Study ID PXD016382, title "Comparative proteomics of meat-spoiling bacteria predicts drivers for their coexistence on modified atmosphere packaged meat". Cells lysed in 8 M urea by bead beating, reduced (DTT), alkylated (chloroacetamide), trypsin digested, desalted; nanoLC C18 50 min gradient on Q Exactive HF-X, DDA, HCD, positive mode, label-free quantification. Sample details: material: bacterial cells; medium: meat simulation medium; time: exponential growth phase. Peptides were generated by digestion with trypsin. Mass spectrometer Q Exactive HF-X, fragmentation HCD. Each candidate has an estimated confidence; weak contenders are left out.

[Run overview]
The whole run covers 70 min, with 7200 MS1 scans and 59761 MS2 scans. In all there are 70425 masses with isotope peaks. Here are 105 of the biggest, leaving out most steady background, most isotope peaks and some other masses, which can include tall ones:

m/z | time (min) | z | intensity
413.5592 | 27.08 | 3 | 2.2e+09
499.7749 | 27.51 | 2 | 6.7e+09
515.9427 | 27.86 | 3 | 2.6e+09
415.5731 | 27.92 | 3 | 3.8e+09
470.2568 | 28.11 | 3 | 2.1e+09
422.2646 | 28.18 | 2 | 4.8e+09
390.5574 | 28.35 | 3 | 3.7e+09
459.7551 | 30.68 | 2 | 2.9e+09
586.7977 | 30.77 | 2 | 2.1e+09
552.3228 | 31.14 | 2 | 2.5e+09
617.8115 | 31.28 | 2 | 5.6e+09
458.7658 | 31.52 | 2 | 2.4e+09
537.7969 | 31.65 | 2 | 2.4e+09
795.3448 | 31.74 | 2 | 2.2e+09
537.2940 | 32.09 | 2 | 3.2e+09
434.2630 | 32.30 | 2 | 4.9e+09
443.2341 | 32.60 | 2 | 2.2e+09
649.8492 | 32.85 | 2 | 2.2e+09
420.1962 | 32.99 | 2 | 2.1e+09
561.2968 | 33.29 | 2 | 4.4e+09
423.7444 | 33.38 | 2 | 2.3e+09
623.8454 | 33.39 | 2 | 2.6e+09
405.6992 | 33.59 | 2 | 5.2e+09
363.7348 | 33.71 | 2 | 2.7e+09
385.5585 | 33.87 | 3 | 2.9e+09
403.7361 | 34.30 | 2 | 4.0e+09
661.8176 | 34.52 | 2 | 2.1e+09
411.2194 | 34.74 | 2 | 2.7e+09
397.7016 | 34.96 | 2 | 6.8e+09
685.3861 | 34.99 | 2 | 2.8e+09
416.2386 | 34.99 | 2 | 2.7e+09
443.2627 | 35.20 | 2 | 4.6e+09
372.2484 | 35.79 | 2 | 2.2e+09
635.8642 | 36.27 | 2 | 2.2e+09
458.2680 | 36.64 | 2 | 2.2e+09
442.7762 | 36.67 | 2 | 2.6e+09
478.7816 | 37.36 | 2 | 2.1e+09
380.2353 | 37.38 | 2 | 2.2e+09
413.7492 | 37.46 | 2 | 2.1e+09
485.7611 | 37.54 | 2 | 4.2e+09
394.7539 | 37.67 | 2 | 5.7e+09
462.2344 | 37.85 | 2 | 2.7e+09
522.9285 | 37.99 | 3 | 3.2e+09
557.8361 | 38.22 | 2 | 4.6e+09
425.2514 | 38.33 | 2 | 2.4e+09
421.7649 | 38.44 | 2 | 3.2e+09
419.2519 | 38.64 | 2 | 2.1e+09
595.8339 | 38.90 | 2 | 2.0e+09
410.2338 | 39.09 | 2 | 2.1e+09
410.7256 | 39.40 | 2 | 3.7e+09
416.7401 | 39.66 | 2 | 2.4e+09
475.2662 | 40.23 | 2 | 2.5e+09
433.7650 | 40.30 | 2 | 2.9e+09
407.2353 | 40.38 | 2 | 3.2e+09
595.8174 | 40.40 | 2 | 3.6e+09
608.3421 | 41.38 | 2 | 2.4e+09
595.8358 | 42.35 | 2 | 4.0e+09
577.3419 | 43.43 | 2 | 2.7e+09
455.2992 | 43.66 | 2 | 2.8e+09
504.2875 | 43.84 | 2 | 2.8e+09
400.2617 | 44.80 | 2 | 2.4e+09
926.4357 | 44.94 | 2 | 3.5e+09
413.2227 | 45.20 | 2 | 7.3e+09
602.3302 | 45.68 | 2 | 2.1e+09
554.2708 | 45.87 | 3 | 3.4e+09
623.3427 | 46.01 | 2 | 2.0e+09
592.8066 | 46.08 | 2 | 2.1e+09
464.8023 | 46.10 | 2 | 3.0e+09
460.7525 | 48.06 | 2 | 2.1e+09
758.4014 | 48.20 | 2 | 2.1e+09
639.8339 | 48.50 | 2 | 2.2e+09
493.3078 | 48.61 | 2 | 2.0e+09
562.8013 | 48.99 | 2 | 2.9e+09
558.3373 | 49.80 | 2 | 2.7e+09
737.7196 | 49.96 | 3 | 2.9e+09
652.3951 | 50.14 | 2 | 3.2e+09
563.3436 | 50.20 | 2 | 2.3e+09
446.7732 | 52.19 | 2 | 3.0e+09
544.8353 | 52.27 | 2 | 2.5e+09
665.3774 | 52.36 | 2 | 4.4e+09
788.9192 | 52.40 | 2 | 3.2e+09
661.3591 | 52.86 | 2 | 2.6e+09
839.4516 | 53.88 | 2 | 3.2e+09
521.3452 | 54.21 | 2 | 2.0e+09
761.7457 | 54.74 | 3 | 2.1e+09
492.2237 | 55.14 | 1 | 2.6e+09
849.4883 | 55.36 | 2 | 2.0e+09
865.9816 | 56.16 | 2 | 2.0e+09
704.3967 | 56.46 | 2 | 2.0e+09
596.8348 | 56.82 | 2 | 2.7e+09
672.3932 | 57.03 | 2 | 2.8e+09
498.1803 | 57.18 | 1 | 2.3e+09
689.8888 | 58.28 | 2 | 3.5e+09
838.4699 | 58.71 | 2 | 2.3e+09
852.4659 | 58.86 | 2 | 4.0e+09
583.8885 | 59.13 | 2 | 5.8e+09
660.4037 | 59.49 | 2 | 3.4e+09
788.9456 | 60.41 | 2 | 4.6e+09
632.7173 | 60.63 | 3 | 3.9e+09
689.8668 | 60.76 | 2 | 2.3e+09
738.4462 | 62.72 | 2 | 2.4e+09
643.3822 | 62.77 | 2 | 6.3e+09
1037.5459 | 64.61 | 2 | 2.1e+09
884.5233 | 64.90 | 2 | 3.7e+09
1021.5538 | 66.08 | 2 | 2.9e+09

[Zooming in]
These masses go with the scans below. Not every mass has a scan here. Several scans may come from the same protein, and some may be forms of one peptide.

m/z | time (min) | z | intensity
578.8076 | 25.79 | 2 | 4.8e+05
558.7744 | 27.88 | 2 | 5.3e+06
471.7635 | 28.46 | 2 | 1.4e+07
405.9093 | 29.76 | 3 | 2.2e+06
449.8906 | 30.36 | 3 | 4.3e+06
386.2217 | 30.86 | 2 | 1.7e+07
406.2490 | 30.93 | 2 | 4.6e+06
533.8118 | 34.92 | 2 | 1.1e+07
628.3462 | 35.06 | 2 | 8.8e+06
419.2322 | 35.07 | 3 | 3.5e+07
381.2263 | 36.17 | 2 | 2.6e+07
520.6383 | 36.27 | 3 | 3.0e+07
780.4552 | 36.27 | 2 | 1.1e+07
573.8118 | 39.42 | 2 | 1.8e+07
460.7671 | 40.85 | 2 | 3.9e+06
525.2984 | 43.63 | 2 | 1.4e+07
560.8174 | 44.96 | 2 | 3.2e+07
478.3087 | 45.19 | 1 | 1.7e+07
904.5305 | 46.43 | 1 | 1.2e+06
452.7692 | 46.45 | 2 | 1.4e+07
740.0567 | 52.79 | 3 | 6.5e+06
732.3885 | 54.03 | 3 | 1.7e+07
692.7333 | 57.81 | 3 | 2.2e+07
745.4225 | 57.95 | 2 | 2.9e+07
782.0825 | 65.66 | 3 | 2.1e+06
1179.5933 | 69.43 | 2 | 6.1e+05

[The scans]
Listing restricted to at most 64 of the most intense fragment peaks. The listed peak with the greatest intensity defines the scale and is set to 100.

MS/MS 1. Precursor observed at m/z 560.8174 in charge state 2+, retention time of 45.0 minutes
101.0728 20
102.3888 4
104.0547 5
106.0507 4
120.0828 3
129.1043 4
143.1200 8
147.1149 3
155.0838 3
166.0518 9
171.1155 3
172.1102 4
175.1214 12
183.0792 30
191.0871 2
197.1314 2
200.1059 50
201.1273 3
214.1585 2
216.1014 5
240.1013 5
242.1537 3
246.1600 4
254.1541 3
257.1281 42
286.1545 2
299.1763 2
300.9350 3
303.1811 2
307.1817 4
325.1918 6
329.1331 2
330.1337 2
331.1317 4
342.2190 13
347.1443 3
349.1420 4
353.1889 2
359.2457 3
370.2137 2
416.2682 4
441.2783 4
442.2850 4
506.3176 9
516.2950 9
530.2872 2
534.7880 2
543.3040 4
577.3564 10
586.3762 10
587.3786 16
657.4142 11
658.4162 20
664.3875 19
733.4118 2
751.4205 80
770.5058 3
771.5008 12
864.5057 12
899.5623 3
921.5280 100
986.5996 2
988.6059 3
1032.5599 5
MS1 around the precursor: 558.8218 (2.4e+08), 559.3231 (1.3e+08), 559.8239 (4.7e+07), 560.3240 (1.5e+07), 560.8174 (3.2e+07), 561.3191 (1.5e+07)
Possible identities:
#1 AQGISSAFLAR, probability 0.99
From: Putative hemin transport system permease protein HrtB (BTBSAS_210012, A0A1D2KDE2)
Fragment ions: 175.1214 [y1], 246.1600 [y2], 359.2457 [y3], 506.3176 [y4], 577.3564 [y5], 664.3875 [y6], 751.4205 [y7], 864.5057 [y8], 921.5280 [y9], 200.1059 [b2], 257.1281 [b3], 370.2137 [b4], 342.2190 [y3-17], 733.4118 [y7-18], 1032.5599 [y10-17], 516.2950 [y10-18^2+], 183.0792 [b2-17], 240.1013 [b3-17], 353.1889 [b4-17], 172.1102 [a2], 143.1200 [GI-28 internal], 171.1155 [GI internal], 201.1273 [IS internal], 299.1763 [QGI internal], 101.0728 [imm(Q)], 120.0828 [imm(F)]

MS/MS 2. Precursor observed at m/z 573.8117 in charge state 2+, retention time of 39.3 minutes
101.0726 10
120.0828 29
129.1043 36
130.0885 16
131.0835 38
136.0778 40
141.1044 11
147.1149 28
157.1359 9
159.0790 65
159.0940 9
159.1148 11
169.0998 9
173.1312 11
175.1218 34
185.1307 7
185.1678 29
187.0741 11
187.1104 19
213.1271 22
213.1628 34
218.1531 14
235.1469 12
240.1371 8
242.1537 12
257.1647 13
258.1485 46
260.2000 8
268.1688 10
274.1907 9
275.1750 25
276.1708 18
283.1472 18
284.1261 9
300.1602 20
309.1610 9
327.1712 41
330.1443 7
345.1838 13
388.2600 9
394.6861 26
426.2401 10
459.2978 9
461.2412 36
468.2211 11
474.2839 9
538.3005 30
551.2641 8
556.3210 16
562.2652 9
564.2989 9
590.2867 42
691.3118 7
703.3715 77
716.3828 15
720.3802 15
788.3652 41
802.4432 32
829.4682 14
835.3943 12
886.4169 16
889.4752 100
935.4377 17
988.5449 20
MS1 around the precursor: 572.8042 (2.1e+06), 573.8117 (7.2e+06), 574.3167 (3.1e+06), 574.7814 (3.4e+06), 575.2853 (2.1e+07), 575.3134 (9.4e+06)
Possible identities: unknown

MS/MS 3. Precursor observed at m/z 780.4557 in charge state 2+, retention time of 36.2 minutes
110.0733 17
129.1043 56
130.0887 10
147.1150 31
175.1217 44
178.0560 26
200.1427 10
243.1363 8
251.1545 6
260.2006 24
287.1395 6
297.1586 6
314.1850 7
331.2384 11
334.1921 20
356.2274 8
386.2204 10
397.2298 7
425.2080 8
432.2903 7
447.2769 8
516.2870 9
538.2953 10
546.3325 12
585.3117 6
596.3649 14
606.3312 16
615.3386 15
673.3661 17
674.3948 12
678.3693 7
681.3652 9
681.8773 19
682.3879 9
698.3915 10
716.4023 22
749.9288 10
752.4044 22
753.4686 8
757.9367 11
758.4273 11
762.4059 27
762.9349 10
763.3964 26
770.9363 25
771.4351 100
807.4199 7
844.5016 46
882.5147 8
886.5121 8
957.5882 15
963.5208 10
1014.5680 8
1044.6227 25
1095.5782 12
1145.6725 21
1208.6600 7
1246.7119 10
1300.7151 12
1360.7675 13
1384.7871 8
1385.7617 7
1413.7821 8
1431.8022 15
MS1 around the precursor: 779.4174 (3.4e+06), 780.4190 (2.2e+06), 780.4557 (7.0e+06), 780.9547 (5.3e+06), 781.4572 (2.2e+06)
Possible identities:
#1 KANTTSIGLQNTAIK, probability 0.99
From: Dihydrolipoyl dehydrogenase (lpdA, A0A1D2L484)
Fragment ions: 147.1150 [y1], 260.2006 [y2], 331.2384 [y3], 432.2903 [y4], 546.3325 [y5], 674.3948 [y6], 844.5016 [y8], 957.5882 [y9], 1044.6227 [y10], 1145.6725 [y11], 1246.7119 [y12], 1360.7675 [y13], 1431.8022 [y14], 200.1427 [b2], 314.1850 [b3], 516.2870 [b5], 716.4023 [b7], 886.5121 [b9], 1014.5680 [b10], 615.3386 [b12^2+], 1300.7151 [b13], 1413.7821 [b14], 129.1043 [y1-18], 130.0887 [y1-17], 297.1586 [b3-17], 397.2298 [b4-18], 585.3117 [b6-18], 698.3915 [b7-18], 606.3312 [b12-18^2+], 287.1395 [ANT internal]

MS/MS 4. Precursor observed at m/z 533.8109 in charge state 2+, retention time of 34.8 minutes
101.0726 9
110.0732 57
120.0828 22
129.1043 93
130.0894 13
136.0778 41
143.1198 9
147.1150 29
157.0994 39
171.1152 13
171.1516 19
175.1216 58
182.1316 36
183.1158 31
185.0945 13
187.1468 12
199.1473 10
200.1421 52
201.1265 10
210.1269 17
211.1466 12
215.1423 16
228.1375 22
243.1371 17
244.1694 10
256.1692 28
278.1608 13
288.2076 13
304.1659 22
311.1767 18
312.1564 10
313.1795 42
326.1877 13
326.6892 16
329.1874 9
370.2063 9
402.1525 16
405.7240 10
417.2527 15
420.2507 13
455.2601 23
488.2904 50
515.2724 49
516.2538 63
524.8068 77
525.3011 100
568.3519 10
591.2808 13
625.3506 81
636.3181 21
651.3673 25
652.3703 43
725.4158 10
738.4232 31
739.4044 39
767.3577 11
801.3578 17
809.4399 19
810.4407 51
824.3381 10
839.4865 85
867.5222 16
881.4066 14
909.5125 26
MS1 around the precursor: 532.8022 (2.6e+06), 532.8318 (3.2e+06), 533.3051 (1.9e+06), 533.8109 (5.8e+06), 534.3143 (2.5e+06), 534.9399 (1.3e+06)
Possible identities:
#1 QVTIHALER, probability 0.99
From: tRNA pseudouridine synthase B (truB, A0A2X0QRZ1)
Fragment ions: 175.1216 [y1], 304.1659 [y2], 417.2527 [y3], 488.2904 [y4], 625.3506 [y5], 313.1795 [y5^2+], 839.4865 [y7], 420.2507 [y7^2+], 228.1375 [b2], 329.1874 [b3], 210.1269 [b2-18], 311.1767 [b3-18], 312.1564 [b3-17], 101.0726 [a1], 200.1421 [a2], 524.8068 [precursor-18^2+], 525.3011 [precursor-17^2+], 110.0732 [imm(H)]

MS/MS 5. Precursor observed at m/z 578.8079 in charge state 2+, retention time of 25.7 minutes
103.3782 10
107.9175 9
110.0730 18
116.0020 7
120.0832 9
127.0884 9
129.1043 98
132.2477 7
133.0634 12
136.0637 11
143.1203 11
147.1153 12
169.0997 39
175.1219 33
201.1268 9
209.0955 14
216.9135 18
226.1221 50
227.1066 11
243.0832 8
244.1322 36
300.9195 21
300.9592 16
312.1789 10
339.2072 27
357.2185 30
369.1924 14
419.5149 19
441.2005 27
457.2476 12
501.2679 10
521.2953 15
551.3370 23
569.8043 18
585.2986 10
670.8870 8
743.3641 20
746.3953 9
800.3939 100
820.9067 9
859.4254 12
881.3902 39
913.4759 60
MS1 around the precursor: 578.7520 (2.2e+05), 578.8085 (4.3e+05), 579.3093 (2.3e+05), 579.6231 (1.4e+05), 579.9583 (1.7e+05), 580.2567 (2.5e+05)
Possible identities:
#1 DKLGGTC(cam)LHR, probability 0.99
From: Dihydrolipoyl dehydrogenase (lpdA, A0A1D2L484)
Fragment ions: 175.1219 [y1], 312.1789 [y2], 585.2986 [y4], 743.3641 [y6], 800.3939 [y7], 913.4759 [y8], 457.2476 [y8^2+], 521.2953 [y9^2+], 244.1322 [b2], 357.2185 [b3], 226.1221 [b2-18], 227.1066 [b2-17], 339.2072 [b3-18], 569.8043 [precursor-18^2+], 110.0730 [imm(H)]

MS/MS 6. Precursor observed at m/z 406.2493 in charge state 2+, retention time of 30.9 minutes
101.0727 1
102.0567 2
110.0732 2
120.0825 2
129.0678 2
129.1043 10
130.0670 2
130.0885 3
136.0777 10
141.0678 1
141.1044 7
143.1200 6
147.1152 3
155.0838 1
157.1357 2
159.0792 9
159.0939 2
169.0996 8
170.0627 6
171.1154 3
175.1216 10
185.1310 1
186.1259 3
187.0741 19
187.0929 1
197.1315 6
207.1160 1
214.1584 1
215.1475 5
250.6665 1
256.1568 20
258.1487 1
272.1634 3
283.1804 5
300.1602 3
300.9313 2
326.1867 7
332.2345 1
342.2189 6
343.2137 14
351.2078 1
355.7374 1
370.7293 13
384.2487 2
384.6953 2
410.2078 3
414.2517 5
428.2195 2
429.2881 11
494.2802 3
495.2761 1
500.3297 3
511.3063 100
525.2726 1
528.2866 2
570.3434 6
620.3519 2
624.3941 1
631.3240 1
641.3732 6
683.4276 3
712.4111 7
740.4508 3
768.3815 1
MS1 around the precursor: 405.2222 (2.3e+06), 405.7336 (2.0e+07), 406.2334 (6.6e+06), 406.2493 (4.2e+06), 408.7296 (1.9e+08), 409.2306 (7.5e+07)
Possible identities: unassigned

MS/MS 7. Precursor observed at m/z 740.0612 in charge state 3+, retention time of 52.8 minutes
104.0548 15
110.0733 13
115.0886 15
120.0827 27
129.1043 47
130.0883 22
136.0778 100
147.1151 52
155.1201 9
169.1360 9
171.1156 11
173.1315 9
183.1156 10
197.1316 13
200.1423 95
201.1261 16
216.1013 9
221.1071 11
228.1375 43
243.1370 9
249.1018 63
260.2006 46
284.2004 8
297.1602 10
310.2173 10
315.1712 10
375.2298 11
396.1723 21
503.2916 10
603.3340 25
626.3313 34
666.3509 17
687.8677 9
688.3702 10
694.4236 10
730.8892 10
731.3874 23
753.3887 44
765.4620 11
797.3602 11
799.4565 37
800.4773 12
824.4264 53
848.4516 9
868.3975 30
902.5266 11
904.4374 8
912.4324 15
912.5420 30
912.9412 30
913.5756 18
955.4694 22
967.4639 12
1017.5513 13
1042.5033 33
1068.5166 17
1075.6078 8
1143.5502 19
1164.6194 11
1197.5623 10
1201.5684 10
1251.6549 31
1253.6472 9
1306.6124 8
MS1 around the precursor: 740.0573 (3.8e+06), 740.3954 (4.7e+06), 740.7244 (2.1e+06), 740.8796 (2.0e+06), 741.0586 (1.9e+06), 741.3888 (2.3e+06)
Possible identities:
#1 AKFNAAPVLYTSMASYQDLK, probability 0.90
From: Putative hemin transport system permease protein HrtB (BTBSAS_210012, A0A1D2KDE2)
Fragment ions: 147.1151 [y1], 260.2006 [y2], 375.2298 [y3], 503.2916 [y4], 666.3509 [y5], 753.3887 [y6], 824.4264 [y7], 955.4694 [y8], 1042.5033 [y9], 1143.5502 [y10], 1306.6124 [y11], 200.1423 [b2], 603.3340 [b6], 799.4565 [b8], 912.5420 [b9], 1075.6078 [b10], 129.1043 [y1-18], 130.0883 [y1-17], 183.1156 [b2-17], 169.1360 [PV-28 internal], 197.1316 [PV internal], 310.2173 [PVL internal], 104.0548 [imm(M)], 120.0827 [imm(F)], 136.0778 [imm(Y)]

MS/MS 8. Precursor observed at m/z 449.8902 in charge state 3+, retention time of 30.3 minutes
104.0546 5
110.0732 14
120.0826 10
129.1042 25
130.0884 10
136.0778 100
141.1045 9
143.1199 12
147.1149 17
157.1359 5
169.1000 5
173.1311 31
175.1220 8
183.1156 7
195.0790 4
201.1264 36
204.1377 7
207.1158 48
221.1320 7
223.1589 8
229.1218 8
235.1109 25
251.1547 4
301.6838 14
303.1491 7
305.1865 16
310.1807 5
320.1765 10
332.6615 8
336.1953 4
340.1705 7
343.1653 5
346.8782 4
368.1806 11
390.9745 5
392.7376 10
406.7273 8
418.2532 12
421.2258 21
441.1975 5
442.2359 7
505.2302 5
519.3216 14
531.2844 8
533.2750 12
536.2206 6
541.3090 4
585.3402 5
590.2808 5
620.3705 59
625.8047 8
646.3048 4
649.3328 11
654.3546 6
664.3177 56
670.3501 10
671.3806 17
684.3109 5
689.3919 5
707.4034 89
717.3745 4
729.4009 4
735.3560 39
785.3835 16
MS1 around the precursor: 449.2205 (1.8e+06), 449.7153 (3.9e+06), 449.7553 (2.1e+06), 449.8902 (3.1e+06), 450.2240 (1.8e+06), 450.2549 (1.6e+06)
Possible identities:
#1 PAGITSHDC(cam)VYK, probability 0.80
#2 something else, probability 0.20
From: tRNA pseudouridine synthase B (truB, A0A2X0QRZ1), if the peptide is right
Fragment ions: 147.1149 [y1], 310.1807 [y2], 684.3109 [y5], 505.2302 [y8^2+], 590.2808 [y10^2+], 625.8047 [y11^2+], 169.1000 [b2], 129.1042 [y1-18], 130.0884 [y1-17], 141.1045 [a2], 110.0732 [imm(H)], 136.0778 [imm(Y)]

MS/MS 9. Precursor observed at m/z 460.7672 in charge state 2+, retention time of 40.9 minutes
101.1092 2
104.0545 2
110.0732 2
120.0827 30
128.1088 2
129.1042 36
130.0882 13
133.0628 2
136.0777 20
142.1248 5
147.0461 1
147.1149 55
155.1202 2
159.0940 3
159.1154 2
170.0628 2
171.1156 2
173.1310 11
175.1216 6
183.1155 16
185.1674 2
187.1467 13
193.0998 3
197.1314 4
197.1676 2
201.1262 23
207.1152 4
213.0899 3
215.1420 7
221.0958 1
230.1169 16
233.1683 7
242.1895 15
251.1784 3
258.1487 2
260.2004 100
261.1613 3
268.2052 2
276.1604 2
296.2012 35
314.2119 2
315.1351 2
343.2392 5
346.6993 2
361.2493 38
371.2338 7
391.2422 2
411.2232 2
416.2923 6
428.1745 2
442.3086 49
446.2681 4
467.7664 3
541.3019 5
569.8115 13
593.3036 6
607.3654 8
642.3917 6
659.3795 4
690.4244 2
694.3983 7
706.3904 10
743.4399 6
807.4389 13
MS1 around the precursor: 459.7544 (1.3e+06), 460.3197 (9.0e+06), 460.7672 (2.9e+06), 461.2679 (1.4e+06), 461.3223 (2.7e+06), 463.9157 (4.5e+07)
Possible identities:
#1 ITLM(ox)GIEK, probability 0.99
From: Putative hemin transport system permease protein HrtB (BTBSAS_210012, A0A1D2KDE2)
Fragment ions: 147.1149 [y1], 276.1604 [y2], 446.2681 [y4], 593.3036 [y5], 706.3904 [y6], 807.4389 [y7], 215.1420 [b2], 129.1042 [y1-18], 130.0882 [y1-17], 258.1487 [y2-18], 371.2338 [y3-18], 642.3917 [y6-64], 743.4399 [y7-64], 197.1314 [b2-18], 187.1467 [a2], 101.1092 [imm(K)], 104.0545 [imm(M)]

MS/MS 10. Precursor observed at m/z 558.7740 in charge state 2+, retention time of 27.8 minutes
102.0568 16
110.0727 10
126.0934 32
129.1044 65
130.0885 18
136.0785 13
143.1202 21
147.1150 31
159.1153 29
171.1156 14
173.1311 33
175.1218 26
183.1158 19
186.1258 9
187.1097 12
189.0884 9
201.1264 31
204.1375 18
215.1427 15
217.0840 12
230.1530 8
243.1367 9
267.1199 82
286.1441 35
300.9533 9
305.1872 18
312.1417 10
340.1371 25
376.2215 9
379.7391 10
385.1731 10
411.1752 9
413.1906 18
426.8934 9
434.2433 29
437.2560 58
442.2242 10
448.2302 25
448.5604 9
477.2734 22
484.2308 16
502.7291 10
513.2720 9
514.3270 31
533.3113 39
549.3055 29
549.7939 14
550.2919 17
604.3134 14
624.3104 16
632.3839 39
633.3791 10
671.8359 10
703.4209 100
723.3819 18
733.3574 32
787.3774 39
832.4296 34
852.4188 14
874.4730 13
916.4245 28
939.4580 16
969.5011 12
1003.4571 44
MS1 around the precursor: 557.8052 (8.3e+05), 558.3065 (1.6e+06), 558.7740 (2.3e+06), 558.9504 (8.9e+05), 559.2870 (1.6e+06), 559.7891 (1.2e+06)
Possible identities:
#1 LSEYM(ox)TATGK, probability 0.99
From: tRNA pseudouridine synthase B (truB, A0A2X0QRZ1)
Fragment ions: 147.1150 [y1], 204.1375 [y2], 305.1872 [y3], 376.2215 [y4], 477.2734 [y5], 624.3104 [y6], 787.3774 [y7], 916.4245 [y8], 1003.4571 [y9], 201.1264 [b2], 129.1044 [y1-18], 130.0885 [y1-17], 186.1258 [y2-18], 187.1097 [y2-17], 723.3819 [y7-64], 852.4188 [y8-64], 939.4580 [y9-64], 183.1158 [b2-18], 173.1311 [a2], 102.0568 [imm(E)], 136.0785 [imm(Y)]

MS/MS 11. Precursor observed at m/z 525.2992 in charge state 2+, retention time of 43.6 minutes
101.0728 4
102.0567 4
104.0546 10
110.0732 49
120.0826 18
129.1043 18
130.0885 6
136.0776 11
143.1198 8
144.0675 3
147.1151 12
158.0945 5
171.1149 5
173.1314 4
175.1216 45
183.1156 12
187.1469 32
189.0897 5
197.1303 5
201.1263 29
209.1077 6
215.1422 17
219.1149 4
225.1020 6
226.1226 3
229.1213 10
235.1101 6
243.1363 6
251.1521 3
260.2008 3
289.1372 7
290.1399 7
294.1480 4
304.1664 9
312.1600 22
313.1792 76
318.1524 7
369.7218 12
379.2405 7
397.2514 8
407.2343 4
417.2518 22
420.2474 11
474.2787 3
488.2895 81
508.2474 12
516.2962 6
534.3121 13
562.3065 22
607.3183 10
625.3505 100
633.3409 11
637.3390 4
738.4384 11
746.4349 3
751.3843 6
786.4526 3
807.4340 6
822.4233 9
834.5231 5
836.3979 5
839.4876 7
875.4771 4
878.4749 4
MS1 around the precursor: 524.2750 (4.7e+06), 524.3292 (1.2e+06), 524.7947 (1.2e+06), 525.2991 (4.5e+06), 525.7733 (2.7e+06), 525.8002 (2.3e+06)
Against scan 4, this peptide measures about 17.02 Da lighter. The peaks in common include scan 4's y1, y2, y3, y4, y5, y5^2+, y7 and y7^2+. Shifted by that mass: that scan's b3 to 312.1600.
Possible identities:
#1 (pyro)-QVTIHALER, probability 0.99
From: tRNA pseudouridine synthase B (truB, A0A2X0QRZ1)
Fragment ions: 175.1216 [y1], 304.1664 [y2], 417.2518 [y3], 488.2895 [y4], 625.3505 [y5], 313.1792 [y5^2+], 738.4384 [y6], 369.7218 [y6^2+], 839.4876 [y7], 420.2474 [y7^2+], 312.1600 [b3], 562.3065 [b5], 633.3409 [b6], 746.4349 [b7], 875.4771 [b8], 158.0945 [y1-17], 294.1480 [b3-18], 407.2343 [b4-18], 183.1156 [a2], 534.3121 [a5], 516.2962 [precursor-18^2+], 173.1314 [VT-28 internal], 187.1469 [TI-28 internal], 197.1303 [TI-18 internal], 201.1263 [VT internal], 209.1077 [HA internal], 215.1422 [TI internal], 243.1363 [LE internal], 251.1521 [IH internal], 101.0728 [imm(Q)], 102.0567 [imm(E)], 110.0732 [imm(H)]

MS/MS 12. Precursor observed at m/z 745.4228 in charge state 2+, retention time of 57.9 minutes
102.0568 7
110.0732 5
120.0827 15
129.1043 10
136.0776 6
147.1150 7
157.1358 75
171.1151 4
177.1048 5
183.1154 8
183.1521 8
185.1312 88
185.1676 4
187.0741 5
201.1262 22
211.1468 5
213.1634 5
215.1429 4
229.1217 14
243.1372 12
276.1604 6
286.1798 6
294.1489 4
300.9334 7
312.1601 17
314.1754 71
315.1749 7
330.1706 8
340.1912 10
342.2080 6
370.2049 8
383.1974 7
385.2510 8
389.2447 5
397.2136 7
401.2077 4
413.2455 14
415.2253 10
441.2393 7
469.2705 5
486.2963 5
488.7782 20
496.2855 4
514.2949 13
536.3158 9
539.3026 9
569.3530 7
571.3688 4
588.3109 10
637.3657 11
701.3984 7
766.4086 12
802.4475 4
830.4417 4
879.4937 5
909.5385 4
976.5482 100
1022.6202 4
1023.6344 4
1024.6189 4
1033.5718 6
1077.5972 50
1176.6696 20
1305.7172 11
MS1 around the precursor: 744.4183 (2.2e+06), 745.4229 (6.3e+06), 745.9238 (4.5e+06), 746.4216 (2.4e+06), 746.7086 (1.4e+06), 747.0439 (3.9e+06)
Possible identities:
#1 ALEVTPIETFIEK, probability 0.99
From: Putative hemin transport system permease protein HrtB (BTBSAS_210012, A0A1D2KDE2)
Fragment ions: 147.1150 [y1], 276.1604 [y2], 389.2447 [y3], 536.3158 [y4], 637.3657 [y5], 766.4086 [y6], 879.4937 [y7], 976.5482 [y8], 488.7782 [y8^2+], 1077.5972 [y9], 539.3026 [y9^2+], 1176.6696 [y10], 1305.7172 [y11], 185.1312 [b2], 314.1754 [b3], 413.2455 [b4], 514.2949 [b5], 129.1043 [y1-18], 496.2855 [b5-18], 157.1358 [a2], 286.1798 [a3], 385.2510 [a4], 486.2963 [a5], 183.1154 [VT-18 internal], 183.1521 [PI-28 internal], 201.1262 [VT internal], 211.1468 [PI internal], 215.1429 [LE-28 internal], 229.1217 [EV internal], 243.1372 [LE internal], 312.1601 [EVT-18 internal], 330.1706 [EVT internal], 340.1912 [PIE internal], 342.2080 [LEV internal], 441.2393 [TPIE internal], 588.3109 [PIETF internal], 701.3984 [PIETFI internal], 102.0568 [imm(E)], 120.0827 [imm(F)]

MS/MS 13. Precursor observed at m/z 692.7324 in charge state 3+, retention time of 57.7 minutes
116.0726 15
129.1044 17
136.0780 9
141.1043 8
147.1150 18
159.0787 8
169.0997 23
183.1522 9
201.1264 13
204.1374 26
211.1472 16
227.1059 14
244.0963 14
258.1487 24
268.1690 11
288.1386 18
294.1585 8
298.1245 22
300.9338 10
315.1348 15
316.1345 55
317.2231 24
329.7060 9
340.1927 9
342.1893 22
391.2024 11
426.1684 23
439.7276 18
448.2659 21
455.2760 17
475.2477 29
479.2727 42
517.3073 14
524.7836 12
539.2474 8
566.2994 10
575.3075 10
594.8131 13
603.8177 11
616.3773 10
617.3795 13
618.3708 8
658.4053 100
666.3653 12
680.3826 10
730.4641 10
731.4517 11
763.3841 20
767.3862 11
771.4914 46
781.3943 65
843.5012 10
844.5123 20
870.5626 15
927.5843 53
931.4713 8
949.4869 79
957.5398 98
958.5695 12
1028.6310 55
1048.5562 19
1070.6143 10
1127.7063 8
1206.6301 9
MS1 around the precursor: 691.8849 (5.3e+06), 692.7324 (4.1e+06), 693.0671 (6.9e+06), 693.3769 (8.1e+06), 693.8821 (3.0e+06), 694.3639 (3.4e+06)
Possible identities:
#1 VGHTGTLDPAVTGVLPIMIGK, probability 0.99
From: tRNA pseudouridine synthase B (truB, A0A2X0QRZ1)
Fragment ions: 147.1150 [y1], 204.1374 [y2], 317.2231 [y3], 448.2659 [y4], 658.4053 [y6], 329.7060 [y6^2+], 771.4914 [y7], 870.5626 [y8], 927.5843 [y9], 1028.6310 [y10], 1127.7063 [y11], 294.1585 [b3], 666.3653 [b7], 781.3943 [b8], 391.2024 [b8^2+], 439.7276 [b9^2+], 949.4869 [b10], 475.2477 [b10^2+], 1048.5562 [b11], 524.7836 [b11^2+], 575.3075 [b12^2+], 1206.6301 [b13], 603.8177 [b13^2+], 763.3841 [b8-18], 931.4713 [b10-18], 566.2994 [b12-18^2+], 594.8131 [b13-18^2+], 129.1044 [a2], 141.1043 [PA-28 internal], 159.0787 [TG internal], 169.0997 [PA internal], 183.1522 [LP-28 internal], 201.1264 [VT internal], 211.1472 [LP internal], 258.1487 [VTG internal], 268.1690 [PAV internal], 342.1893 [PIM internal], 455.2760 [LPIM internal]

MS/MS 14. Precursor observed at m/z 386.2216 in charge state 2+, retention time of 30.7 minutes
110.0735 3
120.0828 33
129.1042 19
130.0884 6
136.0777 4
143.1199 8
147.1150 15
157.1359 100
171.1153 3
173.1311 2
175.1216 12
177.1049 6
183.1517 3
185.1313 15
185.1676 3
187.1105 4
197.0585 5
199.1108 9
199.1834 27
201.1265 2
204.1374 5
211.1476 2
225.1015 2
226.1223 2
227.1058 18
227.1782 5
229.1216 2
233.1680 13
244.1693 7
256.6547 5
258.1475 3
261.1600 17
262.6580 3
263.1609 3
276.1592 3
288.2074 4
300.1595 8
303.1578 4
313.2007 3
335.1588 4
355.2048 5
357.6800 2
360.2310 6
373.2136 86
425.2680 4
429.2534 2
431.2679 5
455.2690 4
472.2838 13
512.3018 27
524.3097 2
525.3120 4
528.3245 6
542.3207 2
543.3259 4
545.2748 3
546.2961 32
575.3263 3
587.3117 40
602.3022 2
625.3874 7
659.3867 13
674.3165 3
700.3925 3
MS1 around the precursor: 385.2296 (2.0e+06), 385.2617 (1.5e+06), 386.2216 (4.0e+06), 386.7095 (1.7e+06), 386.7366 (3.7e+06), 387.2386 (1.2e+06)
Possible identities:
#1 AIDVPEK, probability 0.99
From: Putative hemin transport system permease protein HrtB (BTBSAS_210012, A0A1D2KDE2)
Fragment ions: 147.1150 [y1], 276.1592 [y2], 373.2136 [y3], 472.2838 [y4], 587.3117 [y5], 700.3925 [y6], 185.1313 [b2], 300.1595 [b3], 129.1042 [y1-18], 130.0884 [y1-17], 258.1475 [y2-18], 355.2048 [y3-18], 157.1359 [a2], 199.1108 [PE-28 internal], 201.1265 [ID-28 internal], 227.1058 [PE internal], 229.1216 [ID internal]

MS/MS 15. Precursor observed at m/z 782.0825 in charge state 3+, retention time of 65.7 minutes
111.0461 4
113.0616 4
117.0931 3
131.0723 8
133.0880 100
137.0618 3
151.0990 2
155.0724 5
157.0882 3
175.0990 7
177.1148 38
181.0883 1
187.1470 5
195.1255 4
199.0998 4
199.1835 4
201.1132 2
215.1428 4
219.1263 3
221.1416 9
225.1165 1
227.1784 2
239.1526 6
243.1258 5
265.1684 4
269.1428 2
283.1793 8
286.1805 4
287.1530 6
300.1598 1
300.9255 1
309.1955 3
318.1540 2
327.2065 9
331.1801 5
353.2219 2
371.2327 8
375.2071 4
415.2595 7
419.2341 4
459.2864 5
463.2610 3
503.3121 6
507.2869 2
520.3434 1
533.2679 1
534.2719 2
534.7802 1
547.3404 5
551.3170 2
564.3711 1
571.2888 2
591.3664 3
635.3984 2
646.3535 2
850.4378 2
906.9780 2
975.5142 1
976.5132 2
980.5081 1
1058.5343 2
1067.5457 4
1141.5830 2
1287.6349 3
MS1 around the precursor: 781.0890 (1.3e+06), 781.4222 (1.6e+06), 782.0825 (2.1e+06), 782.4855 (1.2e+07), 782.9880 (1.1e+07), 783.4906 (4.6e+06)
Possible identities:
#1 TLAVM(ox)LGELLGYPAHMEDLVR, probability 0.90
From: tRNA pseudouridine synthase B (truB, A0A2X0QRZ1)
Fragment ions: 1067.5457 [y9], 534.2719 [y9^2+], 1287.6349 [y11], 850.4378 [y15^2+], 906.9780 [y16^2+], 980.5081 [y17^2+], 215.1428 [b2], 286.1805 [b3], 187.1470 [a2]

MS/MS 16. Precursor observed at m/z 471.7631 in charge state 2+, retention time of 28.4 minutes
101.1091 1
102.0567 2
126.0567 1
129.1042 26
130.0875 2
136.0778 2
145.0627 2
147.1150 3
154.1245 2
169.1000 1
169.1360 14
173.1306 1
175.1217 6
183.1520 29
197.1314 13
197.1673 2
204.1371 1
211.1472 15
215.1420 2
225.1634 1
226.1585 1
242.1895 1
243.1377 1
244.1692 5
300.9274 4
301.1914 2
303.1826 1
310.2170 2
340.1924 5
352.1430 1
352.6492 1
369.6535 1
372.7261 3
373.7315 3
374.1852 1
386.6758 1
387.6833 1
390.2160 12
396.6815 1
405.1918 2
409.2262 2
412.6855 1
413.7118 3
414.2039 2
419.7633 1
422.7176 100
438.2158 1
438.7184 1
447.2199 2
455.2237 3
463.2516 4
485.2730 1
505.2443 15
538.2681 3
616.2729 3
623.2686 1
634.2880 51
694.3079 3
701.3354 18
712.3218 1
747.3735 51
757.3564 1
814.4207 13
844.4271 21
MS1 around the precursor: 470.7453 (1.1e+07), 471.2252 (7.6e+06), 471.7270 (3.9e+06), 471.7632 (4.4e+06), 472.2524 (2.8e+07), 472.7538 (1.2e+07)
Possible identities:
#1 KLYEYAR, probability 0.90
From: tRNA pseudouridine synthase B (truB, A0A2X0QRZ1)
Fragment ions: 175.1217 [y1], 409.2262 [y3], 538.2681 [y4], 701.3354 [y5], 814.4207 [y6], 242.1895 [b2], 225.1634 [b2-17], 101.1091 [a1], 463.2516 [precursor-17^2+], 102.0567 [imm(E)], 136.0778 [imm(Y)]

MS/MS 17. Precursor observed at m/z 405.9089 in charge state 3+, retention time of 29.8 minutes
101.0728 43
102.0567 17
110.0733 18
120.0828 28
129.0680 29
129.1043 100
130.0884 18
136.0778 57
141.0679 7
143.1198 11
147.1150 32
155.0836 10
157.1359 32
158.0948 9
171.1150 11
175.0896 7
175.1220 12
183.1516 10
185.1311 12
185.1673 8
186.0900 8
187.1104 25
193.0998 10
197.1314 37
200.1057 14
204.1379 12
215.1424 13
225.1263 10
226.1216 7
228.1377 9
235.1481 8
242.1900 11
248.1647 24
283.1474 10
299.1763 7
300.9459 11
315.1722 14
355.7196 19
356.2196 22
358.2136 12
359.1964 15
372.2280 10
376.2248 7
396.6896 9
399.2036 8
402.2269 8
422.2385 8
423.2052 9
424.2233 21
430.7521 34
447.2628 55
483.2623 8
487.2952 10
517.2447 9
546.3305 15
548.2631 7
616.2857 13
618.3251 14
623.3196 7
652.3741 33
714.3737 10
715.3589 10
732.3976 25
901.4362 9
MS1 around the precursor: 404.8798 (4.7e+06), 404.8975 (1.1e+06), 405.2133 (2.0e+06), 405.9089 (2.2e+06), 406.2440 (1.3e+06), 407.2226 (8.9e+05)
Possible identities:
#1 ELIKGEVAQTK, probability 0.99
From: Cellobiose phosphorylase (CNY62_02920, A0A291KDV8)
Fragment ions: 147.1150 [y1], 248.1647 [y2], 376.2248 [y3], 447.2628 [y4], 546.3305 [y5], 732.3976 [y7], 430.7521 [y8^2+], 487.2952 [y9^2+], 356.2196 [b3], 129.1043 [y1-18], 130.0884 [y1-17], 358.2136 [y3-18], 359.1964 [y3-17], 422.2385 [y8-17^2+], 225.1263 [b2-18], 652.3741 [b6-18], 102.0567 [a1], 215.1424 [a2], 299.1763 [VAQ internal], 315.1722 [KGE internal], 101.0728 [imm(Q)]

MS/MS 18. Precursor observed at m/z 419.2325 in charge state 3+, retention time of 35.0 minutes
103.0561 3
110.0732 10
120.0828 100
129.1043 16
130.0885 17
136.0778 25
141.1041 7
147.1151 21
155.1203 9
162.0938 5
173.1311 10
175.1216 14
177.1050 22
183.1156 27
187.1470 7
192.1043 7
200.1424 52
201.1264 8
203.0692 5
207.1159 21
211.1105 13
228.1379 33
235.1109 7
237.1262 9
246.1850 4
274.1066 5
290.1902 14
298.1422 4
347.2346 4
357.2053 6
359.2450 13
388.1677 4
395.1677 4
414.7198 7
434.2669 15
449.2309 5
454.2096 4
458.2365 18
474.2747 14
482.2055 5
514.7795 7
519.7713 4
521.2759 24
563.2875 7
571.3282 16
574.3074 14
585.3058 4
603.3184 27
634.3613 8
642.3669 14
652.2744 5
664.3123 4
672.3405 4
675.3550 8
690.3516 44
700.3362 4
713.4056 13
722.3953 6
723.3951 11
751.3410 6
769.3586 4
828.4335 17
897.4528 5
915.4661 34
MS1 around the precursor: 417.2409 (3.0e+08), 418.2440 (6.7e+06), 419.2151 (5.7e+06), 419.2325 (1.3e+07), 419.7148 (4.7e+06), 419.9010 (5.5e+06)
Possible identities:
#1 INLSDAAHSTVK, probability 0.99
From: tRNA pseudouridine synthase B (truB, A0A2X0QRZ1)
Fragment ions: 147.1151 [y1], 246.1850 [y2], 347.2346 [y3], 434.2669 [y4], 571.3282 [y5], 642.3669 [y6], 713.4056 [y7], 357.2053 [y7^2+], 828.4335 [y8], 414.7198 [y8^2+], 915.4661 [y9], 458.2365 [y9^2+], 514.7795 [y10^2+], 228.1379 [b2], 129.1043 [y1-18], 130.0885 [y1-17], 897.4528 [y9-18], 449.2309 [y9-18^2+], 563.2875 [y11-17^2+], 211.1105 [b2-17], 200.1424 [a2], 274.1066 [SDA internal], 110.0732 [imm(H)]

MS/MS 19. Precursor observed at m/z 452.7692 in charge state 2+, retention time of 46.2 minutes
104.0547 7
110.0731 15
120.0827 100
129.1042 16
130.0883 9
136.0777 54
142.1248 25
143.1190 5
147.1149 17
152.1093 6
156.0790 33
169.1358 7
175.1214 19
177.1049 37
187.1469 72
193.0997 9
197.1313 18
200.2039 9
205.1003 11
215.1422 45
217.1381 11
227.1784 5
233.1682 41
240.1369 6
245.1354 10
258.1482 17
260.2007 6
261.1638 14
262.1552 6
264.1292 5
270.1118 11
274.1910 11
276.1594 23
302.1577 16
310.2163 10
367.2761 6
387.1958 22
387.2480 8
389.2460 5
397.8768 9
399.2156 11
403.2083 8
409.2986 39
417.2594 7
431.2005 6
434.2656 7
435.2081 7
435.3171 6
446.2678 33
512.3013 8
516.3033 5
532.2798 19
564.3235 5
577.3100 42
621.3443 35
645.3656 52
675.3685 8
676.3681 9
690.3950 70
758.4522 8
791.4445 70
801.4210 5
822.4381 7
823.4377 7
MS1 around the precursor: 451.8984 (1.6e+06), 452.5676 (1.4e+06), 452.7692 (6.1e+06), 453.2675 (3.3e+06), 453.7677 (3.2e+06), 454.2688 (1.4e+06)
Relative to scan 9, this peptide measures about 16.00 Da lighter. Recurring here: scan 9's b2, y1, y2 and y4. Shifted by that mass: that scan's y5 to 577.3100, y6 to 690.3950, y7 to 791.4445.
Possible identities:
#1 ITLMGIEK, probability 0.99
From: Putative hemin transport system permease protein HrtB (BTBSAS_210012, A0A1D2KDE2)
Fragment ions: 147.1149 [y1], 276.1594 [y2], 389.2460 [y3], 446.2678 [y4], 577.3100 [y5], 690.3950 [y6], 791.4445 [y7], 215.1422 [b2], 129.1042 [y1-18], 130.0883 [y1-17], 258.1482 [y2-18], 197.1313 [b2-18], 310.2163 [b3-18], 187.1469 [a2], 302.1577 [LMG internal], 403.2083 [TLMG internal], 431.2005 [MGIE internal], 104.0547 [imm(M)]

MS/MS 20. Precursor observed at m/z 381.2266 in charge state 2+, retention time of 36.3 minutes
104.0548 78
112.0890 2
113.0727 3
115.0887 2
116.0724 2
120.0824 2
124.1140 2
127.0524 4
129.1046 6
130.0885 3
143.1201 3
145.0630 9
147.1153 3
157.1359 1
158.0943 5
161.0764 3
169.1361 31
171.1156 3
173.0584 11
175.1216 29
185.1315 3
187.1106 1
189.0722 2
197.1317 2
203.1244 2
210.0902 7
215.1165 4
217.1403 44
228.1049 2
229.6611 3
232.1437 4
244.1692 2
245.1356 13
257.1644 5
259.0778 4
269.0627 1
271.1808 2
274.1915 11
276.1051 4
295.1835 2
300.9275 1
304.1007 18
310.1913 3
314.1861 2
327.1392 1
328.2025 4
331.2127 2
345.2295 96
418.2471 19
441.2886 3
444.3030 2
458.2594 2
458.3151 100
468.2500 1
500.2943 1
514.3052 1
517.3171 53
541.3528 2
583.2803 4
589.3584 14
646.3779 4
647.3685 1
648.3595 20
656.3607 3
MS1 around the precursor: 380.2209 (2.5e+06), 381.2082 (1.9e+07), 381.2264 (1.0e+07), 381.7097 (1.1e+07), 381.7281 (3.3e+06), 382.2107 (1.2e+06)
Possible identities:
#1 IMVSVGR, probability 0.99
From: Dihydrolipoyl dehydrogenase (lpdA, A0A1D2L484)
Fragment ions: 175.1216 [y1], 232.1437 [y2], 331.2127 [y3], 418.2471 [y4], 517.3171 [y5], 648.3595 [y6], 245.1356 [b2], 158.0943 [y1-17], 215.1165 [y2-17], 314.1861 [y3-17], 500.2943 [y5-17], 217.1403 [a2], 187.1106 [VS internal], 104.0548 [imm(M)], 112.0890 [imm(R-17)]
Probable co-eluting peptide: DGMIAVR, 2+, precursor 381.21. Ions: 173.0584 [b2], 274.1915 [y2], 304.1007 [b3], 345.2295 [y3], 458.3151 [y4], 589.3584 [y5], 646.3779 [y6]

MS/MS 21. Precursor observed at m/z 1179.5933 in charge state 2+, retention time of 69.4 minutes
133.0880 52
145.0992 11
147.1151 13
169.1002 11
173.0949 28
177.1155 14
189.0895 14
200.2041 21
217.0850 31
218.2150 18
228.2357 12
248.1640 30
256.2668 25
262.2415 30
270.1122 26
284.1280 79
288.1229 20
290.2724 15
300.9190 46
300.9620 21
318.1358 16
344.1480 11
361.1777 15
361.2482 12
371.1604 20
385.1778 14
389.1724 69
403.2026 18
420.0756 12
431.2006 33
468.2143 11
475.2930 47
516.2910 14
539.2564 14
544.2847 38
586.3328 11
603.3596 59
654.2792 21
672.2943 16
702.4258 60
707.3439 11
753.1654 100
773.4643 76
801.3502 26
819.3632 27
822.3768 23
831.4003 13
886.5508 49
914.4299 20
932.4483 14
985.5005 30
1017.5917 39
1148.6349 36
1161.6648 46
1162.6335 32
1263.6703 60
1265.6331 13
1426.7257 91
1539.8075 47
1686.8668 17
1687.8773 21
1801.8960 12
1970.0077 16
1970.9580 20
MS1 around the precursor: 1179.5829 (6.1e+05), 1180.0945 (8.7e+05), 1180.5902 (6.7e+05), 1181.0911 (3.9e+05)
Possible identities:
#1 ATDTPADFLYDMMLAVQNLTK, probability 0.99
From: tRNA pseudouridine synthase B (truB, A0A2X0QRZ1)
Fragment ions: 147.1151 [y1], 248.1640 [y2], 361.2482 [y3], 475.2930 [y4], 603.3596 [y5], 702.4258 [y6], 773.4643 [y7], 886.5508 [y8], 1017.5917 [y9], 1148.6349 [y10], 1263.6703 [y11], 1426.7257 [y12], 1539.8075 [y13], 1686.8668 [y14], 1801.8960 [y15], 1970.0077 [y17], 985.5005 [y17^2+], 173.0949 [b2], 288.1229 [b3], 389.1724 [b4], 672.2943 [b7], 819.3632 [b8], 932.4483 [b9], 586.3328 [y5-17], 270.1122 [b3-18], 371.1604 [b4-18], 468.2143 [b5-18], 539.2564 [b6-18], 654.2792 [b7-18], 801.3502 [b8-18], 914.4299 [b9-18], 145.0992 [a2], 361.1777 [a4], 169.1002 [PA internal], 189.0895 [TD-28 internal], 217.0850 [TD internal], 284.1280 [PAD internal], 318.1358 [TDT internal], 385.1778 [DTPA internal], 431.2006 [PADF internal], 544.2847 [PADFL internal], 1687.8773 [y14 isotope]

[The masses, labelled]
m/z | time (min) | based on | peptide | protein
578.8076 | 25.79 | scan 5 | DKLGGTC(cam)LHR | lpdA
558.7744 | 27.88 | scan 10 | LSEYM(ox)TATGK | truB
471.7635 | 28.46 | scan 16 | KLYEYAR | truB
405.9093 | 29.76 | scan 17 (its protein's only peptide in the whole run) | ELIKGEVAQTK | Cellobiose phosphorylase (A0A291KDV8) (rests on one peptide)
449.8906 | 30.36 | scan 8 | PAGITSHDC(cam)VYK (uncertain) | truB, if the peptide is right
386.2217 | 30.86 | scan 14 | AIDVPEK | Putative hemin transport system permease protein HrtB (A0A1D2KDE2)
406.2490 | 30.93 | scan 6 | unassigned | -
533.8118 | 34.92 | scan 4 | QVTIHALER | truB
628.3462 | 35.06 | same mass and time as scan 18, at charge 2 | INLSDAAHSTVK | truB
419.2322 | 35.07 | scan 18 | INLSDAAHSTVK | truB
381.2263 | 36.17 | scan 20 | IMVSVGR | lpdA
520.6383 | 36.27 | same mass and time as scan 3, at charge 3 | KANTTSIGLQNTAIK | lpdA
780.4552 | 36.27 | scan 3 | KANTTSIGLQNTAIK | lpdA
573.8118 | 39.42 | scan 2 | unassigned | -
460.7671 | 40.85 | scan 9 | ITLM(ox)GIEK | Putative hemin transport system permease protein HrtB (A0A1D2KDE2)
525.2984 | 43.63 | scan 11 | (pyro)-QVTIHALER | truB
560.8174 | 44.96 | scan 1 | AQGISSAFLAR | Putative hemin transport system permease protein HrtB (A0A1D2KDE2)
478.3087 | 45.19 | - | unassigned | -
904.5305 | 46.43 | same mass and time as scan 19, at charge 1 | ITLMGIEK | Putative hemin transport system permease protein HrtB (A0A1D2KDE2)
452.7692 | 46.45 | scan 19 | ITLMGIEK | Putative hemin transport system permease protein HrtB (A0A1D2KDE2)
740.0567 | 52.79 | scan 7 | AKFNAAPVLYTSMASYQDLK | Putative hemin transport system permease protein HrtB (A0A1D2KDE2)
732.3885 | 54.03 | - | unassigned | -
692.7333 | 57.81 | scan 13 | VGHTGTLDPAVTGVLPIMIGK | truB
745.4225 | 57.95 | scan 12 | ALEVTPIETFIEK | Putative hemin transport system permease protein HrtB (A0A1D2KDE2)
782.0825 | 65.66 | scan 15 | TLAVM(ox)LGELLGYPAHMEDLVR | truB
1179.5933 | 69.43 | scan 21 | ATDTPADFLYDMMLAVQNLTK | truB

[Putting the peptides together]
- Scans 1, 7, 9, 12, 14 and 19: 5 peptides of Putative hemin transport system permease protein HrtB (BTBSAS_210012, A0A1D2KDE2). These scans cover residues 77-83, 106-113, 168-187, 216-228 and 274-284 of its 358 residues.
- Scans 3, 5 and 20: 3 peptides of Dihydrolipoyl dehydrogenase (lpdA, A0A1D2L484). These scans cover residues 36-45 and 281-302 of its 480 residues.
- Scans 4, 10, 11, 13, 15, 16, 18 and 21: 7 peptides of tRNA pseudouridine synthase B (truB, A0A2X0QRZ1). These scans cover residues 31-51, 55-64, 127-133, 144-152, 179-199 and 221-253 of its 309 residues. Scan 8 may belong here too.